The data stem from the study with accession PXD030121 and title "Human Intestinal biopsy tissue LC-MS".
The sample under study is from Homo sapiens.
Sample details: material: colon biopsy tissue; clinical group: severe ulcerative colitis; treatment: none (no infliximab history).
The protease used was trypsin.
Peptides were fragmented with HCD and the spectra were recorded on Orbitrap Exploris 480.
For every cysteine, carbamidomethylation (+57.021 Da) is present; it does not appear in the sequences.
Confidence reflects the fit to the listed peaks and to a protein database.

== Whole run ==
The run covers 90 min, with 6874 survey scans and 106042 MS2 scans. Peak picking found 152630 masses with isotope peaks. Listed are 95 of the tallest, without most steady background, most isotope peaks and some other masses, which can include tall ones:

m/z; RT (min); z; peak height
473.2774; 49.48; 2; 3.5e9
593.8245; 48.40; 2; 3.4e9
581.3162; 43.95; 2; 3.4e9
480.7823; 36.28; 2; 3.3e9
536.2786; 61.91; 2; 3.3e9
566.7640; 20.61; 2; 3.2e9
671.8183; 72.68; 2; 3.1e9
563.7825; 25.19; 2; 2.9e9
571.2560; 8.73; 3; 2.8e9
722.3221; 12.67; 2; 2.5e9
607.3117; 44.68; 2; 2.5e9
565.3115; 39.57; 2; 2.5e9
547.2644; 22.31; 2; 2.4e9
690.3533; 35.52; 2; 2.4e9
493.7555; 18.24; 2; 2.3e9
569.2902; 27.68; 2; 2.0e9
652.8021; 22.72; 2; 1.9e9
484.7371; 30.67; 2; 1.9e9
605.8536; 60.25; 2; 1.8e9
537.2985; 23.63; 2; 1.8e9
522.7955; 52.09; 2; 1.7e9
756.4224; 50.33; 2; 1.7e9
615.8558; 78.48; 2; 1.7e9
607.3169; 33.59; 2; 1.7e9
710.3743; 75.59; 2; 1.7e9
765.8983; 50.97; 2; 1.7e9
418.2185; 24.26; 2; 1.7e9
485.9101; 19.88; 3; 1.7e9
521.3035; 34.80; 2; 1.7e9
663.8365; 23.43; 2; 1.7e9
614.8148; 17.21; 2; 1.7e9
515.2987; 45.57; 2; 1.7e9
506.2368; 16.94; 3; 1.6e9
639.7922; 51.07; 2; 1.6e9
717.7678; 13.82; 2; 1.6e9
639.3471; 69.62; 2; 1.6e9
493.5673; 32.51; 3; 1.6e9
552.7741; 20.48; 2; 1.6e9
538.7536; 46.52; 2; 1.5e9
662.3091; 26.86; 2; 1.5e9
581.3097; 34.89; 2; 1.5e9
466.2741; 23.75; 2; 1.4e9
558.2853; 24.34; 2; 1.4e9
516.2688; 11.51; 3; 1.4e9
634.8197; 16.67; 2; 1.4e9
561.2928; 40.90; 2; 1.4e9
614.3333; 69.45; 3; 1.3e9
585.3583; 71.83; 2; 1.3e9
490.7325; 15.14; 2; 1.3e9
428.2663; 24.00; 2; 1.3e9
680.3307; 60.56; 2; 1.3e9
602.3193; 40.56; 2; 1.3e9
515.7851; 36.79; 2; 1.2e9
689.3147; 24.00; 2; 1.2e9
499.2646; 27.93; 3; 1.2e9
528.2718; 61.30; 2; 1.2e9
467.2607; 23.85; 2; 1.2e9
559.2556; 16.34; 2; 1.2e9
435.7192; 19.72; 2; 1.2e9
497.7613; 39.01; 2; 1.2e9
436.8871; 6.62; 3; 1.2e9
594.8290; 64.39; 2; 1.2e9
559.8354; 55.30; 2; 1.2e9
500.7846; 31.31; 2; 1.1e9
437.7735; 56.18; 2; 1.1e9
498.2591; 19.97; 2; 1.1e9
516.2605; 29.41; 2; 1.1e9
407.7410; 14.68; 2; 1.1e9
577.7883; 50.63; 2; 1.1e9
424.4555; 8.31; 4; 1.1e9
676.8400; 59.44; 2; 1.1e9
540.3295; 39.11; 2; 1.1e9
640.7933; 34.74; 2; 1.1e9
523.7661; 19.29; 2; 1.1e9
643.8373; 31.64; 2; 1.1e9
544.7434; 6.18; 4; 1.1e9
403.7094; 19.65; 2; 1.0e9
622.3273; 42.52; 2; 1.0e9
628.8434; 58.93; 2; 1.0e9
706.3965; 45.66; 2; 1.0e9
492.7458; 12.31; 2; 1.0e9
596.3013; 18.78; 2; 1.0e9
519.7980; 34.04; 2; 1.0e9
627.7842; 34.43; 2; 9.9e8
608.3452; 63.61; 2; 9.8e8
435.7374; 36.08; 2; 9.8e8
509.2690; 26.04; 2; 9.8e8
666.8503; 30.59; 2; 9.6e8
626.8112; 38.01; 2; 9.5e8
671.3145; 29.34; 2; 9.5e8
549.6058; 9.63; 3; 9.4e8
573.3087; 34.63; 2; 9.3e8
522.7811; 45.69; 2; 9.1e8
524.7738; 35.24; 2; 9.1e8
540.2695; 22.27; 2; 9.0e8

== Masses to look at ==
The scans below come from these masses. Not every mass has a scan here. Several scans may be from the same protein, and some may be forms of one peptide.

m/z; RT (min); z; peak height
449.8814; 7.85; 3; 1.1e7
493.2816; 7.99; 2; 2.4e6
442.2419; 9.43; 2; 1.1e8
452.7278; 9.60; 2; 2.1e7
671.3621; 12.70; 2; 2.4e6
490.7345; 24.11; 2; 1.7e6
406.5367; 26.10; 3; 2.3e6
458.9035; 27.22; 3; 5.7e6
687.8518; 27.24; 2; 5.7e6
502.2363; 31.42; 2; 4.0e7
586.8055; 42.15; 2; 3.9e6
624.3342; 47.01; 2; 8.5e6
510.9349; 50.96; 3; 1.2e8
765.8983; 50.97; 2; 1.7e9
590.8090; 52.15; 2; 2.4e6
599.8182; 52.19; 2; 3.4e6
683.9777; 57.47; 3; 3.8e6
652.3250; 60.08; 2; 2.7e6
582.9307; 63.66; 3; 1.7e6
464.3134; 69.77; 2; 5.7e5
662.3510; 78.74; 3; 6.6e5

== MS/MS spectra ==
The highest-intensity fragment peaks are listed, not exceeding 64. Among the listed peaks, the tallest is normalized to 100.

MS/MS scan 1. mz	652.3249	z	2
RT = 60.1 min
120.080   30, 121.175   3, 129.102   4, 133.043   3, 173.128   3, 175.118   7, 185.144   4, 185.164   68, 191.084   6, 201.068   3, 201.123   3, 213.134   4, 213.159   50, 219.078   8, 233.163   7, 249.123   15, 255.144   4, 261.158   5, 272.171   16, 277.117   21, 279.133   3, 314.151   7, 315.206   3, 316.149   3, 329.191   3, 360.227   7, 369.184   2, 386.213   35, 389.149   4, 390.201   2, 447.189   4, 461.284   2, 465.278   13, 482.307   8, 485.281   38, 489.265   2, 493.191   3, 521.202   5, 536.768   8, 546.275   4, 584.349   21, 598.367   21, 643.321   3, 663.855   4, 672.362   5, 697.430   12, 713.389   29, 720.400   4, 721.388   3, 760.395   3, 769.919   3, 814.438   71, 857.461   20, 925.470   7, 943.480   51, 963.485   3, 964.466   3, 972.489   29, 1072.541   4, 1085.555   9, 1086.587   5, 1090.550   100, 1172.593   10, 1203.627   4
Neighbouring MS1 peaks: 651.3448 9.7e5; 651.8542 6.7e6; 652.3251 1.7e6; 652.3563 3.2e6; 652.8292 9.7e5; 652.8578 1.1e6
Candidates:
* MSLDCLVVGGPR [99%]
Fragment ions: {"imm. C(cam)": 133.043, "y1": 175.118, "a2": 191.084, "b2-H2O": 201.068, "b2": 219.078, "y2-NH3": 255.144, "y2": 272.171, "b3-H2O": 314.151, "int. SLD": 316.149, "y3": 329.191, "y4-NH3": 369.184, "y4": 386.213, "int. LDC": 389.149, "b4": 447.189, "y5": 485.281, "y6": 584.349, "prec-H2O++": 643.321, "y7": 697.430, "y8": 857.461, "y9": 972.489, "y11": 1172.593}

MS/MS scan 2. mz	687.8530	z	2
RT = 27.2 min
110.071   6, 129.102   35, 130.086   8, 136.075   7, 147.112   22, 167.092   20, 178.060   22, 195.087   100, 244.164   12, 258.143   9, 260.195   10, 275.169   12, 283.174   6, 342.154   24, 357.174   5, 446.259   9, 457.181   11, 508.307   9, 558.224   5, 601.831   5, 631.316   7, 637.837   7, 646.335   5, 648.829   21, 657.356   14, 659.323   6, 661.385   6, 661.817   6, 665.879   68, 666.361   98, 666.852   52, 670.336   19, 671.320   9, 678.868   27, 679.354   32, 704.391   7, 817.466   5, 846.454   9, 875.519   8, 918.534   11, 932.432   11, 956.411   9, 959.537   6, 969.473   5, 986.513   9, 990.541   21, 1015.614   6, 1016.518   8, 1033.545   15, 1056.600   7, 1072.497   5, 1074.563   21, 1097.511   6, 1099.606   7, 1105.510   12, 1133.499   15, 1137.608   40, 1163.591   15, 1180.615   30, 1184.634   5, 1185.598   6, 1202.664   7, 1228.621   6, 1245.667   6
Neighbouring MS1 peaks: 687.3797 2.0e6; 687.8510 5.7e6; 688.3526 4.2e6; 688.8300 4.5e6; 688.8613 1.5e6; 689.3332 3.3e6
Candidates:
* GHFDTLSK(carb)GELK [90%]
Fragment ions: {"imm. H": 110.071, "y1-H2O": 129.102, "y1-NH3": 130.086, "y1": 147.112, "a2": 167.092, "b2": 195.087, "y2": 260.195, "b3": 342.154, "y4": 446.259, "b4": 457.181, "b5": 558.224, "y6": 704.391, "y7": 817.466, "y9-NH3": 1016.518, "y9": 1033.545, "y10-NH3": 1163.591, "y10": 1180.615}

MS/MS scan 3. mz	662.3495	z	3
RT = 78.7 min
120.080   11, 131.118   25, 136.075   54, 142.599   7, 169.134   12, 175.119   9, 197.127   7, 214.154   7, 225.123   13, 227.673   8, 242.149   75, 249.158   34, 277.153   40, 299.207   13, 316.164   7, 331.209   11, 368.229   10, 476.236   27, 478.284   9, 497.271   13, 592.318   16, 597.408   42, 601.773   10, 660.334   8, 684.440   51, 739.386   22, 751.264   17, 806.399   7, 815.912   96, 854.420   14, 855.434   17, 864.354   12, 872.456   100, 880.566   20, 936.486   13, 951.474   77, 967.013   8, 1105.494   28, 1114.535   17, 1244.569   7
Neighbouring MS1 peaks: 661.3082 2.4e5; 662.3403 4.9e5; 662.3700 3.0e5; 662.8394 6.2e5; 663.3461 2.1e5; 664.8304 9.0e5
Candidates:
* LQLPNCIEDPVSPIVLR with a sodium ion in place of a proton (+21.982 Da) (unlocalised) [40%]
Fragment ions: {"int. PV-CO": 169.134, "y1": 175.119, "int. PV": 197.127, "a2": 214.154, "b2-NH3": 225.123, "b2": 242.149, "y5++": 299.207, "y5": 597.408, "y6": 684.440, "int. PNCIE(na)D": 751.264, "y14++": 815.912, "y15++": 872.456, "y8": 880.566, "y16++": 936.486, "b9": 1105.494}

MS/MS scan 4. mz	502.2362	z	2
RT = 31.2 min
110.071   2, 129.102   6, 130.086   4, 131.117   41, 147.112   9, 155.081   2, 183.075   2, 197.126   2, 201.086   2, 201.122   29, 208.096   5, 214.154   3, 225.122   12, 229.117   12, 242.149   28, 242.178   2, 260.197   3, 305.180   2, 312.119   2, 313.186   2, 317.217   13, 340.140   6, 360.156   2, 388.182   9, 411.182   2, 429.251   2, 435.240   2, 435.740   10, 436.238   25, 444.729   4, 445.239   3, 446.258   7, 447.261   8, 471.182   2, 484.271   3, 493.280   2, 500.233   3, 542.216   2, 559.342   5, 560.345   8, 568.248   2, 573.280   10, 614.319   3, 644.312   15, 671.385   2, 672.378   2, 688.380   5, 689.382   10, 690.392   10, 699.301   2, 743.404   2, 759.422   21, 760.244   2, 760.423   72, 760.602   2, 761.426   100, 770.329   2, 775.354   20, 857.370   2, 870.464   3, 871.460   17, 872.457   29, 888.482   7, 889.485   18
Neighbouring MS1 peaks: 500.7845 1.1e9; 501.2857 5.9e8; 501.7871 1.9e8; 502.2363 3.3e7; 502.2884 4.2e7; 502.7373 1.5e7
Candidates:
* DLMAHMASK [99%]
Fragment ions: {"imm. H": 110.071, "y1-H2O": 129.102, "y1-NH3": 130.086, "y1": 147.112, "a2": 201.122, "b2": 229.117, "y3": 305.180, "b3": 360.156, "y7++": 388.182, "y8++": 444.729, "b5": 568.248, "y5": 573.280, "y6": 644.312, "b6": 699.301, "b7": 770.329, "y7": 775.354, "b8": 857.370}

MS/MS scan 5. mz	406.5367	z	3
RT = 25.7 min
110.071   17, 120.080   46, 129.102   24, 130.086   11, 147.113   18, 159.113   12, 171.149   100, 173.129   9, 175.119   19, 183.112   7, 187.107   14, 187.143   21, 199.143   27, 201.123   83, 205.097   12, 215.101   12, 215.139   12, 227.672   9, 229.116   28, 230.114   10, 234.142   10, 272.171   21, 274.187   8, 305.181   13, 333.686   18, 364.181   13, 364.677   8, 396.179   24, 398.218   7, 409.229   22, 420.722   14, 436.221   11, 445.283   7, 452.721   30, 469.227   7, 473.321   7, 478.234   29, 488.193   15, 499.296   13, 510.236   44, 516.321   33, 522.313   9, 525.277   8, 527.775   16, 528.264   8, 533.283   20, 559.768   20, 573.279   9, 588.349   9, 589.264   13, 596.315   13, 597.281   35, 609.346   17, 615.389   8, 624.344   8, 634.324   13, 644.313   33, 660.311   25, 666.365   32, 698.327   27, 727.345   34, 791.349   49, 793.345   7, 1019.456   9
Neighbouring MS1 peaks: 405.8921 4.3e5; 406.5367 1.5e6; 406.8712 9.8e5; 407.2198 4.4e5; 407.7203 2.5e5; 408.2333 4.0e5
Against scan 4, this peptide measures about 214.13 Da heavier. Recurring here: scan 4's y1, y3, y5 and y6.
Candidates:
* VVDLM(ox)AHMASK [95%]
Fragment ions: {"imm. H": 110.071, "y1-H2O": 129.102, "y1-NH3": 130.086, "y1": 147.113, "a2": 171.149, "b2": 199.143, "y2": 234.142, "y3": 305.181, "y7-CH4SO++": 364.181, "y7++": 396.179, "y8-CH4SO++": 420.722, "y4": 436.221, "y8++": 452.721, "y9-CH4SO++": 478.234, "y9++": 510.236, "y10++": 559.768, "y5": 573.279, "y6": 644.313, "y7": 791.349, "y9": 1019.456}

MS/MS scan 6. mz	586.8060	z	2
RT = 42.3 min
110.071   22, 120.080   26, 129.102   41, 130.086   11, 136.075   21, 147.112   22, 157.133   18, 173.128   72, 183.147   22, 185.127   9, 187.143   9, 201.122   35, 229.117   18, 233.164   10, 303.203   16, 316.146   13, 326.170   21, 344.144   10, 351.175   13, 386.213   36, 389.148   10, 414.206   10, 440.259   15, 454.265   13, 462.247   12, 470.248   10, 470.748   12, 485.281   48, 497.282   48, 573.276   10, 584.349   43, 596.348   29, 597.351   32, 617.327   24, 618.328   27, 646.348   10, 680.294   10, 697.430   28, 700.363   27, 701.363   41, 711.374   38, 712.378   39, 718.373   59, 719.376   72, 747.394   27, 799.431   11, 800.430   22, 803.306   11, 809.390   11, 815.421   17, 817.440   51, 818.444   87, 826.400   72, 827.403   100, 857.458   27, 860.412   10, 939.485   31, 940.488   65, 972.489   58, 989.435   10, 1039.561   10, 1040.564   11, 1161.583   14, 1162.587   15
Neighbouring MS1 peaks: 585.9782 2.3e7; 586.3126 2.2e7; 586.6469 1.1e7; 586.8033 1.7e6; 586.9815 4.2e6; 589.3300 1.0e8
Compared with scan 1, this peptide measures about 131.04 Da lighter. Shared peaks include scan 1's y4, y5, y6, y7, y8 and y9. Shifted by that mass: scan 1's b4 to 316.146 (b3 here).
Candidates:
* SLDCLVVGGPR [99%]
Fragment ions: {"a2": 173.128, "b2": 201.122, "b3": 316.146, "y4": 386.213, "int. LDC": 389.148, "y5": 485.281, "y6": 584.349, "y7": 697.430, "y8": 857.458, "y9": 972.489}

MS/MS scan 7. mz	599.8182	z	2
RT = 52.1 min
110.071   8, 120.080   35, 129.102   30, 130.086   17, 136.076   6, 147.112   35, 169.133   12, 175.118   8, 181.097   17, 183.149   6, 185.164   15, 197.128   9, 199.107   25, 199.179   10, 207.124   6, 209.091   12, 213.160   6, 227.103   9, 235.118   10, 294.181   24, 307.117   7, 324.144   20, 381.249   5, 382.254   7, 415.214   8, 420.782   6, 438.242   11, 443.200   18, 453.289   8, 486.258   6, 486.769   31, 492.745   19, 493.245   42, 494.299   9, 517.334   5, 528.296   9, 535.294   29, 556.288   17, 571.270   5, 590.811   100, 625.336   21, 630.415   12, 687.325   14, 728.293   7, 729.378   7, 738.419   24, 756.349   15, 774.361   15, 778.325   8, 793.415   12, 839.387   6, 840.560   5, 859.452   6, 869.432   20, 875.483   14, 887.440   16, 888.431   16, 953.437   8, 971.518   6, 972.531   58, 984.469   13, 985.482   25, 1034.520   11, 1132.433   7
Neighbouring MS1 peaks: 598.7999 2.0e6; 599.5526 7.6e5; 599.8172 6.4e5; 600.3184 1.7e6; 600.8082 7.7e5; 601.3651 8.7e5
Candidates:
* EPPHLMSIFK [99%]
Fragment ions: {"imm. H": 110.071, "imm. F": 120.080, "y1-H2O": 129.102, "y1-NH3": 130.086, "y1": 147.112, "a2": 199.107, "int. PH-CO": 207.124, "b2-H2O": 209.091, "b2": 227.103, "int. PH": 235.118, "y2": 294.181, "y7++": 438.242, "b4-H2O": 443.200, "y8++": 486.769, "y4": 494.299, "y9++": 535.294, "b5-H2O": 556.288, "prec-H2O++": 590.811, "y5": 625.336, "b6-H2O": 687.325, "y6": 738.419, "b7-H2O": 774.361, "y7": 875.483, "b8-H2O": 887.440, "y8": 972.531, "b9-H2O": 1034.520}

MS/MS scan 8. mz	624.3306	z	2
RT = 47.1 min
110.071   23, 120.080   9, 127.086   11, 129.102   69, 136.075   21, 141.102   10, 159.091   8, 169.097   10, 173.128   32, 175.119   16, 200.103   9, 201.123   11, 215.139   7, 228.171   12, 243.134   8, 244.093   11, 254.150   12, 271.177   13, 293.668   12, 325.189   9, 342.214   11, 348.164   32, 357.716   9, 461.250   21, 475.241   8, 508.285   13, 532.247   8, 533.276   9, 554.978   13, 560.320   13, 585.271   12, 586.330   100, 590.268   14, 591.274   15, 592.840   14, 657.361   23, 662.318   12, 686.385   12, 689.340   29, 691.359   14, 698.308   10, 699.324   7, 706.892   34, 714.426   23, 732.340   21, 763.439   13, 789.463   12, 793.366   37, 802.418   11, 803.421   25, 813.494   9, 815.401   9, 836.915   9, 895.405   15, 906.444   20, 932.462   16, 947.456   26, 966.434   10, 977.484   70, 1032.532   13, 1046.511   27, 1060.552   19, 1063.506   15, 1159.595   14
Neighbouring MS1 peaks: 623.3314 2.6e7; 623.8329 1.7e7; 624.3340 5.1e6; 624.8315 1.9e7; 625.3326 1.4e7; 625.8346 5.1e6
Candidates:
* VK(carb)AIMEFNPR [85%]
Fragment ions: {"imm. F": 120.080, "y1": 175.119, "b2-NH3": 254.150, "b2": 271.177, "b5++": 293.668, "b3-NH3": 325.189, "b3": 342.214, "y4": 533.276, "b5": 586.330, "y5": 662.318, "y6": 793.366, "y7": 906.444, "y8": 977.484}

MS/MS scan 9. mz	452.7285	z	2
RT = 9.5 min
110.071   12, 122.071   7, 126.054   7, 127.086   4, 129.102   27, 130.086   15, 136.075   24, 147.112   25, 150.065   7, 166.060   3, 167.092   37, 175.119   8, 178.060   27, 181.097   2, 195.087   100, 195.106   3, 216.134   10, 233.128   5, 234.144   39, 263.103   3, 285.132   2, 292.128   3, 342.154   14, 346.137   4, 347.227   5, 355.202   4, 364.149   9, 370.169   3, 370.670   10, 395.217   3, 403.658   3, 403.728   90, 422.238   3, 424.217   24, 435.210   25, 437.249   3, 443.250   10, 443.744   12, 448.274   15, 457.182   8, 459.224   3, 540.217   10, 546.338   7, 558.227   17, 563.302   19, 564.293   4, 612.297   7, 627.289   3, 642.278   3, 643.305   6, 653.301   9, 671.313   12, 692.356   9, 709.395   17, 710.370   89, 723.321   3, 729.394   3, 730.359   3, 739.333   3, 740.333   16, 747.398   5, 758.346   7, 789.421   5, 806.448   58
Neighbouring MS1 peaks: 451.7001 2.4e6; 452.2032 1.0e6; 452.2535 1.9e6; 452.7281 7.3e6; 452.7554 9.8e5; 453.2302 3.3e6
Against scan 2, this peptide measures about 470.25 Da lighter. Recurring here: that scan's b2, b3, b4, b5 and y1. Shifted by that mass: that scan's y6 to 234.144 (y2 here), y7 to 347.227 (y3 here), y9 to 563.302 (y5 here), y10 to 710.370 (y6 here).
Candidates:
* GHFDTLSK [99%]
Fragment ions: {"imm. H": 110.071, "y1-H2O": 129.102, "y1-NH3": 130.086, "y1": 147.112, "a2": 167.092, "b2": 195.087, "y2-H2O": 216.134, "y2": 234.144, "int. FD": 263.103, "int. HF": 285.132, "b3": 342.154, "int. FDT-H2O": 346.137, "y3": 347.227, "int. FDT": 364.149, "b7-H2O++": 370.670, "y7++": 424.217, "y4": 448.274, "b4": 457.182, "b5-H2O": 540.217, "b5": 558.227, "y5": 563.302, "b6-H2O": 653.301, "b6": 671.313, "y6-H2O": 692.356, "y6": 710.370, "b7-H2O": 740.333, "b7": 758.346}

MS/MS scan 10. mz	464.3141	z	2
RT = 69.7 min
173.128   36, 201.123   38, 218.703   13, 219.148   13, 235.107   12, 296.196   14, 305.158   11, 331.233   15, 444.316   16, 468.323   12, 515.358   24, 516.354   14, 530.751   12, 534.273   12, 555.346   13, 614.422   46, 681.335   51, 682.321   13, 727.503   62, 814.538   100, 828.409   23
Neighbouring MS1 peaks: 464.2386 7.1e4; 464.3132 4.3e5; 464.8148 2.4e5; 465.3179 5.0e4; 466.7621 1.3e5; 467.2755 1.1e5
Candidates:
* ISLVAIALK [99%]
Fragment ions: {"a2": 173.128, "b2": 201.123, "b3-H2O": 296.196, "y3": 331.233, "y4": 444.316, "y5": 515.358, "y6": 614.422, "y7": 727.503, "y8": 814.538}

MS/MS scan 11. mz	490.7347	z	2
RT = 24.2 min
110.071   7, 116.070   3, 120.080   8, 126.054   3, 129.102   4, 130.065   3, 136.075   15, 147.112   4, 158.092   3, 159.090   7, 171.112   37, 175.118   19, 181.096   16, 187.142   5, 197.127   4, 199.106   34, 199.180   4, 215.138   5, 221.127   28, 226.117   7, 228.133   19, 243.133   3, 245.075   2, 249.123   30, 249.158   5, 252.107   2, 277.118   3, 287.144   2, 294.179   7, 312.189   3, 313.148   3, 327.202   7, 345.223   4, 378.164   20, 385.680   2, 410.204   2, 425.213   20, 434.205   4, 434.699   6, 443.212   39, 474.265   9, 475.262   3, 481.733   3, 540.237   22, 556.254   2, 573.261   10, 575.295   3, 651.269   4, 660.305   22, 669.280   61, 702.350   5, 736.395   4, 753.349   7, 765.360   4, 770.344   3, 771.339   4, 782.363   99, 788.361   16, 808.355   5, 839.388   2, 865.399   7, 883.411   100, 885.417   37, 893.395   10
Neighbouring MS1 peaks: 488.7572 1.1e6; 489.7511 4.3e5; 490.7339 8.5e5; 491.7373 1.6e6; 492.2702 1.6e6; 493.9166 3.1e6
Candidates:
* PTIEDSYR [99%]
Fragment ions: {"imm. Y": 136.075, "y1-NH3": 158.092, "a2": 171.112, "y1": 175.118, "b2-H2O": 181.096, "int. TI-CO": 187.142, "int. TI-H2O": 197.127, "b2": 199.106, "int. TI": 215.138, "int. IE": 243.133, "int. ED": 245.075, "b3-H2O": 294.179, "b3": 312.189, "y3": 425.213, "prec-H2O++": 481.733, "y4": 540.237, "b5": 556.254, "y5-H2O": 651.269, "y5": 669.280, "y6": 782.363, "y7-H2O": 865.399, "y7": 883.411}

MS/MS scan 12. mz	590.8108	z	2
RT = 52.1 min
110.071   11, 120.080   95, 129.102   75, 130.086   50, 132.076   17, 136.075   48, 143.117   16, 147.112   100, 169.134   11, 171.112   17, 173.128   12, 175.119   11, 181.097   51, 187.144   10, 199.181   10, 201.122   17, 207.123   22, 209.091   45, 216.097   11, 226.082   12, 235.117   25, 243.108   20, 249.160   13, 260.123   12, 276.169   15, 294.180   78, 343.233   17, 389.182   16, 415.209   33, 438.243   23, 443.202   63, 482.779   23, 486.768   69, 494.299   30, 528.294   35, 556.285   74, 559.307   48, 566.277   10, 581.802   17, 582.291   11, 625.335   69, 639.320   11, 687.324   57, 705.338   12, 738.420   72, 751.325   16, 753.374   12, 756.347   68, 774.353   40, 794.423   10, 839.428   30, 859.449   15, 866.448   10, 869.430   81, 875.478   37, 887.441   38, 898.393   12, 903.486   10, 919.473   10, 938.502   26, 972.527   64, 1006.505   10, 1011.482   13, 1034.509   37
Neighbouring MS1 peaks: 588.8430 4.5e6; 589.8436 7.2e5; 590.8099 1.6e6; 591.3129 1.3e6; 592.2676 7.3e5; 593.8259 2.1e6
Compared with scan 7, this peptide measures about 18.01 Da lighter. Shared peaks include that scan's y2, y4, y5, y6, y7, y7++, y8 and y8++. Moved by the same mass: scan 7's b2 to 209.091.
Candidates:
* (pyro)-EPPHLMSIFK [75%]
Fragment ions: {"imm. H": 110.071, "imm. F": 120.080, "y1-H2O": 129.102, "y1-NH3": 130.086, "y1": 147.112, "int. SI-CO": 173.128, "a2": 181.097, "int. SI": 201.122, "int. PH-CO": 207.123, "b2": 209.091, "int. PH": 235.117, "y2-H2O": 276.169, "y2": 294.180, "a4": 415.209, "y7++": 438.243, "b4": 443.202, "y8++": 486.768, "y4": 494.299, "a5": 528.294, "b5": 556.285, "int. PHLMS": 566.277, "prec-H2O++": 581.802, "y5": 625.335, "b6": 687.324, "y6": 738.420, "b7-H2O": 756.347, "b7": 774.353, "a8": 859.449, "b8-H2O": 869.430, "y7": 875.478, "b8": 887.441, "y8": 972.527, "b9": 1034.509}

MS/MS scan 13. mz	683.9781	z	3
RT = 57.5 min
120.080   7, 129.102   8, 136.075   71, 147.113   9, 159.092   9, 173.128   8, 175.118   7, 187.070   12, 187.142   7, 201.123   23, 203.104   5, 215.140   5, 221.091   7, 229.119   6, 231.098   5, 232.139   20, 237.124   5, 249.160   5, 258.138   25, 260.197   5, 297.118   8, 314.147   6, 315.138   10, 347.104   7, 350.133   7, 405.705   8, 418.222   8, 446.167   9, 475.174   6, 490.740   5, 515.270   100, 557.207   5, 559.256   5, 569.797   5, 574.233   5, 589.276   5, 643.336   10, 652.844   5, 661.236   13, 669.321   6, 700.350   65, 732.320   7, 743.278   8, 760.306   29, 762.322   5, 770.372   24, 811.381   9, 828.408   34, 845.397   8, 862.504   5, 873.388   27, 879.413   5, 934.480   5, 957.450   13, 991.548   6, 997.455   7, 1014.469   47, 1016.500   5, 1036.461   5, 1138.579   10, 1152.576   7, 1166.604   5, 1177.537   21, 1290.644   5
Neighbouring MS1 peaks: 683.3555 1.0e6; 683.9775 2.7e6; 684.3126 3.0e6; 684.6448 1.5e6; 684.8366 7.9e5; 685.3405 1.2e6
Candidates:
* WQCDAVLYGEQGQPWGR [99%]
Fragment ions: {"imm. Y": 136.075, "imm. W": 159.092, "y1": 175.118, "int. DA": 187.070, "int. YG": 221.091, "y2": 232.139, "y4++": 258.138, "int. QGQ": 314.147, "int. CDA": 347.104, "int. YGE": 350.133, "y3": 418.222, "int. CDAV": 446.167, "b3": 475.174, "y4": 515.270, "y10++": 589.276, "y5": 643.336, "b5": 661.236, "y6": 700.350, "b6-NH3": 743.278, "b6": 760.306, "y7-NH3": 811.381, "y7": 828.408, "a7": 845.397, "b7": 873.388, "y8": 957.450, "y9-NH3": 997.455, "y9": 1014.469, "b8": 1036.461, "y10": 1177.537}

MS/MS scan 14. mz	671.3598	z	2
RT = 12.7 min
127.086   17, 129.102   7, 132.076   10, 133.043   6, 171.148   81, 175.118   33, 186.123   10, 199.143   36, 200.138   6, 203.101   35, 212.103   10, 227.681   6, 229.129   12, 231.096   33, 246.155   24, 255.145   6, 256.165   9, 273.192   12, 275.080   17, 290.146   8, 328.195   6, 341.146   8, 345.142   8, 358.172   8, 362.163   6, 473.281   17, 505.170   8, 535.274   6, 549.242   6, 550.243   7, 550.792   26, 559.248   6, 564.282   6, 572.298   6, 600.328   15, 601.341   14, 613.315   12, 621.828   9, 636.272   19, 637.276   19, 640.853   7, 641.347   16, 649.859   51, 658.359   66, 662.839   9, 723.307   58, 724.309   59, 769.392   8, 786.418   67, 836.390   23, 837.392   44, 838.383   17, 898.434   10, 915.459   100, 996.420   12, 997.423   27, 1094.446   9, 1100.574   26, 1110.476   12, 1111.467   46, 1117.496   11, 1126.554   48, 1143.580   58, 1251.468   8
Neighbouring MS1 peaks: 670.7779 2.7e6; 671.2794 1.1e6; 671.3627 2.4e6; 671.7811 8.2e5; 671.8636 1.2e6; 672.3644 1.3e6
Candidates:
* VVGK(carb)EQGQNLAR [90%]
Fragment ions: {"a2": 171.148, "y1": 175.118, "b2": 199.143, "y2-NH3": 229.129, "y2": 246.155, "b3": 256.165, "int. VGK(carb)": 328.195, "int. GK(carb)E": 358.172, "y4": 473.281, "y9-NH3++": 535.274, "y10++": 572.298, "y5": 601.341, "y11-NH3++": 613.315, "y11++": 621.828, "y6": 658.359, "y7-NH3": 769.392, "y7": 786.418, "y8-NH3": 898.434, "y8": 915.459, "y10-NH3": 1126.554, "y10": 1143.580}

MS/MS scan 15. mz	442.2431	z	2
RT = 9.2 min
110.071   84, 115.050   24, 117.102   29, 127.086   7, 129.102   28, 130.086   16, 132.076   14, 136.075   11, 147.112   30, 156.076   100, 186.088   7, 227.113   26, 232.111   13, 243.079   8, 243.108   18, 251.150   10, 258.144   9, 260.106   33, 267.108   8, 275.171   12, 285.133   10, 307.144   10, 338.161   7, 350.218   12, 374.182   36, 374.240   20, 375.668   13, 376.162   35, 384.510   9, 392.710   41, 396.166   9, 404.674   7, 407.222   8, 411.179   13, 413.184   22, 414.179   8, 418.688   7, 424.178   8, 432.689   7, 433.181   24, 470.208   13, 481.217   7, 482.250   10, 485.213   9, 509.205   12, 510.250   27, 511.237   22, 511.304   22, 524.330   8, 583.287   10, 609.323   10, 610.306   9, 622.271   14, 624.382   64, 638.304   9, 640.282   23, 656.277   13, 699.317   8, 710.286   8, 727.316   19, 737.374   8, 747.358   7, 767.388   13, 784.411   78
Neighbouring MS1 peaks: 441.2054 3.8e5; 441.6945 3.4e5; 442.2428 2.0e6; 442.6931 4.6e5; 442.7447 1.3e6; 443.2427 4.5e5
Candidates:
* VCLHVQK [99%]
Fragment ions: {"imm. H": 110.071, "y1-H2O": 129.102, "y1-NH3": 130.086, "y1": 147.112, "a2": 232.111, "y2-NH3": 258.144, "b2": 260.106, "y2": 275.171, "int. LHV": 350.218, "y3": 374.240, "y6++": 392.710, "int. CLH": 411.179, "a4": 482.250, "b4": 510.250, "y5": 624.382, "b6": 737.374, "y6-NH3": 767.388, "y6": 784.411}

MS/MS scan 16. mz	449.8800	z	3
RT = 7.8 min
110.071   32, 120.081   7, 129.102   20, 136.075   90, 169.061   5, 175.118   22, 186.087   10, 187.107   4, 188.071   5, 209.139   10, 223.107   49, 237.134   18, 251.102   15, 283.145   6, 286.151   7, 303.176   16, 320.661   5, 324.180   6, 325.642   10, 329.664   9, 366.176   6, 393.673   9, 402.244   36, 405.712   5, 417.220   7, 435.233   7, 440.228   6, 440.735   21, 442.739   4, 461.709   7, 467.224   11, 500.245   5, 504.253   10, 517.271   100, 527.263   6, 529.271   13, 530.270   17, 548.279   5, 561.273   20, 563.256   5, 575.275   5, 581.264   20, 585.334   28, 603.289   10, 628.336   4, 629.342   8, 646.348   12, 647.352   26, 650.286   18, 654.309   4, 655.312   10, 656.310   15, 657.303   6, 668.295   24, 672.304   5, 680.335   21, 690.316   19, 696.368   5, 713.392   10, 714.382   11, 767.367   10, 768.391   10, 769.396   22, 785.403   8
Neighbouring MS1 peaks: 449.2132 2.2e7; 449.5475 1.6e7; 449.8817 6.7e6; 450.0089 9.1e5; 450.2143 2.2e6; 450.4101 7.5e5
Candidates:
* HVETNSYDVQR [99%]
Fragment ions: {"imm. H": 110.071, "imm. Y": 136.075, "y1": 175.118, "a2": 209.139, "int. SY-CO": 223.107, "b2": 237.134, "int. SY": 251.102, "y2-NH3": 286.151, "y2": 303.176, "b3": 366.176, "y3": 402.244, "b4": 467.224, "y4-NH3": 500.245, "y4": 517.271, "b5-H2O": 563.256, "b5": 581.264, "b6-H2O": 650.286, "b6": 668.295, "y5": 680.335, "y6": 767.367}

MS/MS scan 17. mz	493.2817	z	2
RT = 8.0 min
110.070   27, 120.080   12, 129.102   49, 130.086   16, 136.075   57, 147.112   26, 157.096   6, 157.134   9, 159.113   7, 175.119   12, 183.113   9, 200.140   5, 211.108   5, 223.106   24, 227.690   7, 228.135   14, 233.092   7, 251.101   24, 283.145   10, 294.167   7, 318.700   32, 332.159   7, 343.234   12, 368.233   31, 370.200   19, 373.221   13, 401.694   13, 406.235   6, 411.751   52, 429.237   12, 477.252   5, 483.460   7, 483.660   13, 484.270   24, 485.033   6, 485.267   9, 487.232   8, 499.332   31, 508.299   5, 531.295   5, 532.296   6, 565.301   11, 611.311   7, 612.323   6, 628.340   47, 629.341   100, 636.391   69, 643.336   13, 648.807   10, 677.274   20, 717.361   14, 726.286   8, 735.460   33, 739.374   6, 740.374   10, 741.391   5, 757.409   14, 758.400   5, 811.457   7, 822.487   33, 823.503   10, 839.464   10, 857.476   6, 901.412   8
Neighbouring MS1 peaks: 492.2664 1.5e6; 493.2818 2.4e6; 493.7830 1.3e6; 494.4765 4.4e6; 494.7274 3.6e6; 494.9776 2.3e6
Candidates:
* YSVHRPVK [99%]
Fragment ions: {"imm. H": 110.070, "y1-H2O": 129.102, "y1-NH3": 130.086, "imm. Y": 136.075, "y1": 147.112, "a2": 223.106, "b2-H2O": 233.092, "b2": 251.101, "int. HR": 294.167, "y5++": 318.700, "b3-H2O": 332.159, "y3": 343.234, "y6++": 368.233, "y7++": 411.751, "prec-H2O++": 484.270, "b4": 487.232, "y4": 499.332, "y5": 636.391, "b5": 643.336, "y6": 735.460, "b6": 740.374, "a7": 811.457, "y7": 822.487, "b7": 839.464}

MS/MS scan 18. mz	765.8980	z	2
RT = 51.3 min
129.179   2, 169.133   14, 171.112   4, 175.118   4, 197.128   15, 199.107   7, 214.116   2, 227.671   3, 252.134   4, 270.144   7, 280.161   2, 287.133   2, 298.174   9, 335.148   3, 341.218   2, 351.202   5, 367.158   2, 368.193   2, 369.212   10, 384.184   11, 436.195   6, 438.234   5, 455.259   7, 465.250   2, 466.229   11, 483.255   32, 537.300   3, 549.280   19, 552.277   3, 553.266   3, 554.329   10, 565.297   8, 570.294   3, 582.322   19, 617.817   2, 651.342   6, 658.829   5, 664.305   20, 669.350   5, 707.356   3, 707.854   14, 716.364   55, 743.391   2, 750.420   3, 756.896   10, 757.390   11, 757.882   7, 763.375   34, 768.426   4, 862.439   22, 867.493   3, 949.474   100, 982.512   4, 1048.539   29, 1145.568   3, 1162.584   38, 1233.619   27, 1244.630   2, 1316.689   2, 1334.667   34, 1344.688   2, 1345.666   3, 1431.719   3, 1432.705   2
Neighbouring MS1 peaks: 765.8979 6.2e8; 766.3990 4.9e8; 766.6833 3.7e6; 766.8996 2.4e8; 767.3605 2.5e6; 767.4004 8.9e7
Candidates:
* VPTANVSVVDLTCR [99%]
Fragment ions: {"a2": 169.133, "int. PT-CO": 171.112, "y1": 175.118, "b2": 197.128, "int. PT": 199.107, "int. NV": 214.116, "int. PTA-H2O": 252.134, "int. PTA": 270.144, "int. TAN": 287.133, "b3": 298.174, "y2": 335.148, "a4": 341.218, "b4-H2O": 351.202, "b4": 369.212, "int. PTAN": 384.184, "y3": 436.195, "a5": 455.259, "b5-NH3": 466.229, "b5": 483.255, "y4": 549.280, "a6": 554.329, "b6-NH3": 565.297, "b6": 582.322, "b7-H2O": 651.342, "y12-H2O++": 658.829, "y5": 664.305, "b7": 669.350, "y13-H2O++": 707.356, "y13-NH3++": 707.854, "y13++": 716.364, "prec-H2O++": 756.896, "prec-NH3++": 757.390, "y6": 763.375, "b8": 768.426, "y7": 862.439, "b9": 867.493, "y8": 949.474, "b10": 982.512, "y9": 1048.539, "y10-NH3": 1145.568, "y10": 1162.584, "y11": 1233.619, "y12": 1334.667, "y13": 1431.719}

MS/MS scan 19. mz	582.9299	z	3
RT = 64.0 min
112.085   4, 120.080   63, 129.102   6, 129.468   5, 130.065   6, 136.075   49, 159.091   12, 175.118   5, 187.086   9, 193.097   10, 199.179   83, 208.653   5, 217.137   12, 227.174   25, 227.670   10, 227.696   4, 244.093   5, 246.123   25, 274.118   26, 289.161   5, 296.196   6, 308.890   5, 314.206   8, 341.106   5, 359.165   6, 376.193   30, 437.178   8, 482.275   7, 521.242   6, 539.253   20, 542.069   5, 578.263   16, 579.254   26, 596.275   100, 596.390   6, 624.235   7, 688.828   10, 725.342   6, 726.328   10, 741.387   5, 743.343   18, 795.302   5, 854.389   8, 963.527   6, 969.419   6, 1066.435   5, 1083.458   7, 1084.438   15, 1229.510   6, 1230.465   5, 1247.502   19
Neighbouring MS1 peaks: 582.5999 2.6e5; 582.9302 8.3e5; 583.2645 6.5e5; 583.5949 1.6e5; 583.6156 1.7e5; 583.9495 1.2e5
Candidates:
* LISWYDN(-nh3)EFGYSNR [70%]
Fragment ions: {"imm. R-NH3": 112.085, "imm. F": 120.080, "imm. Y": 136.075, "imm. W": 159.091, "y1": 175.118, "a2": 199.179, "b2": 227.174, "int. SW-CO": 246.123, "int. SW": 274.118, "y2": 289.161, "b3-H2O": 296.196, "b3": 314.206, "y3-NH3": 359.165, "y3": 376.193, "int. SWY": 437.178, "b4-H2O": 482.275, "y4-H2O": 521.242, "y4": 539.253, "y5-H2O": 578.263, "y5-NH3": 579.254, "y5": 596.275, "y6-H2O": 725.342, "y6-NH3": 726.328, "y6": 743.343, "y7-H2O": 854.389, "y8": 969.419, "y9-H2O": 1066.435, "y9": 1084.438, "y10-NH3": 1230.465, "y10": 1247.502}

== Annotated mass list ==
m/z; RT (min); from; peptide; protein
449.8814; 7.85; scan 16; HVETNSYDVQR; VIL1
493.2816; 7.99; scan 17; YSVHRPVK; MFAP5
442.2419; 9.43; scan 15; VCLHVQK; ITGAM
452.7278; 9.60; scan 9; GHFDTLSK; S100A12
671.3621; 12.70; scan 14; VVGK(carb)EQGQNLAR; RAP1A (or a close relative)
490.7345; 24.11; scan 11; PTIEDSYR; RAP1A (or a close relative)
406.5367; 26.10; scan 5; VVDLM(ox)AHMASK; GAPDH
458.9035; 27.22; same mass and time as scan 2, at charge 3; GHFDTLSK(carb)GELK; S100A12
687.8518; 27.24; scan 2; GHFDTLSK(carb)GELK; S100A12
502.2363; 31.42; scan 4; DLMAHMASK; GAPDH
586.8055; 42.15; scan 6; SLDCLVVGGPR; ITGAM
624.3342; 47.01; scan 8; VK(carb)AIMEFNPR; ITGAM
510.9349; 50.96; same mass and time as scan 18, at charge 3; VPTANVSVVDLTCR; GAPDH
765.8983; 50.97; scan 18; VPTANVSVVDLTCR; GAPDH
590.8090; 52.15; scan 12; (pyro)-EPPHLMSIFK (uncertain); VIL1, if the peptide is right
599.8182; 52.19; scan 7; EPPHLMSIFK; VIL1
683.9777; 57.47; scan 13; WQCDAVLYGEQGQPWGR; ITGAM
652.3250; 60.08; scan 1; MSLDCLVVGGPR; ITGAM
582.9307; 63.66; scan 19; LISWYDN(-nh3)EFGYSNR (uncertain); GAPDH, if the peptide is right
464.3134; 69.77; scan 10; ISLVAIALK; S100A12
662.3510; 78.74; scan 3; LQLPNCIEDPVSPIVLR and a sodium ion in place of a proton (+21.982 Da), position not fixed by the fragments (only a guess); ITGAM, if the peptide is right

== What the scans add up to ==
- Scans 1, 6, 8, 13 and 15: 5 peptides of Integrin alpha-M (ITGAM, P11215). These scans cover residues 503-519, 620-629, 653-659 and 787-798 of its 1152 residues. Scan 3 may belong here too.
- Scans 2, 9 and 10: 3 peptides of Protein S100-A12 (S100A12, P80511). These scans cover residues 23-34 and 75-83 of its 92 residues.
- Scans 4, 5 and 18: 3 peptides of Glyceraldehyde-3-phosphate dehydrogenase (GAPDH, P04406). These scans cover residues 235-248 and 324-334 of its 335 residues. Scan 19 may belong here too.
- Scans 7 and 16: 2 peptides of Villin-1 (VIL1, P09327). These scans cover residues 128-138 and 484-493 of its 827 residues. Scan 12 may belong here too.
- Scans 11 and 14: 2 peptides of Ras-related protein Rap-1A (RAP1A, P62834). These scans cover residues 34-41 and 125-136 of its 184 residues. Each could also come from a close relative.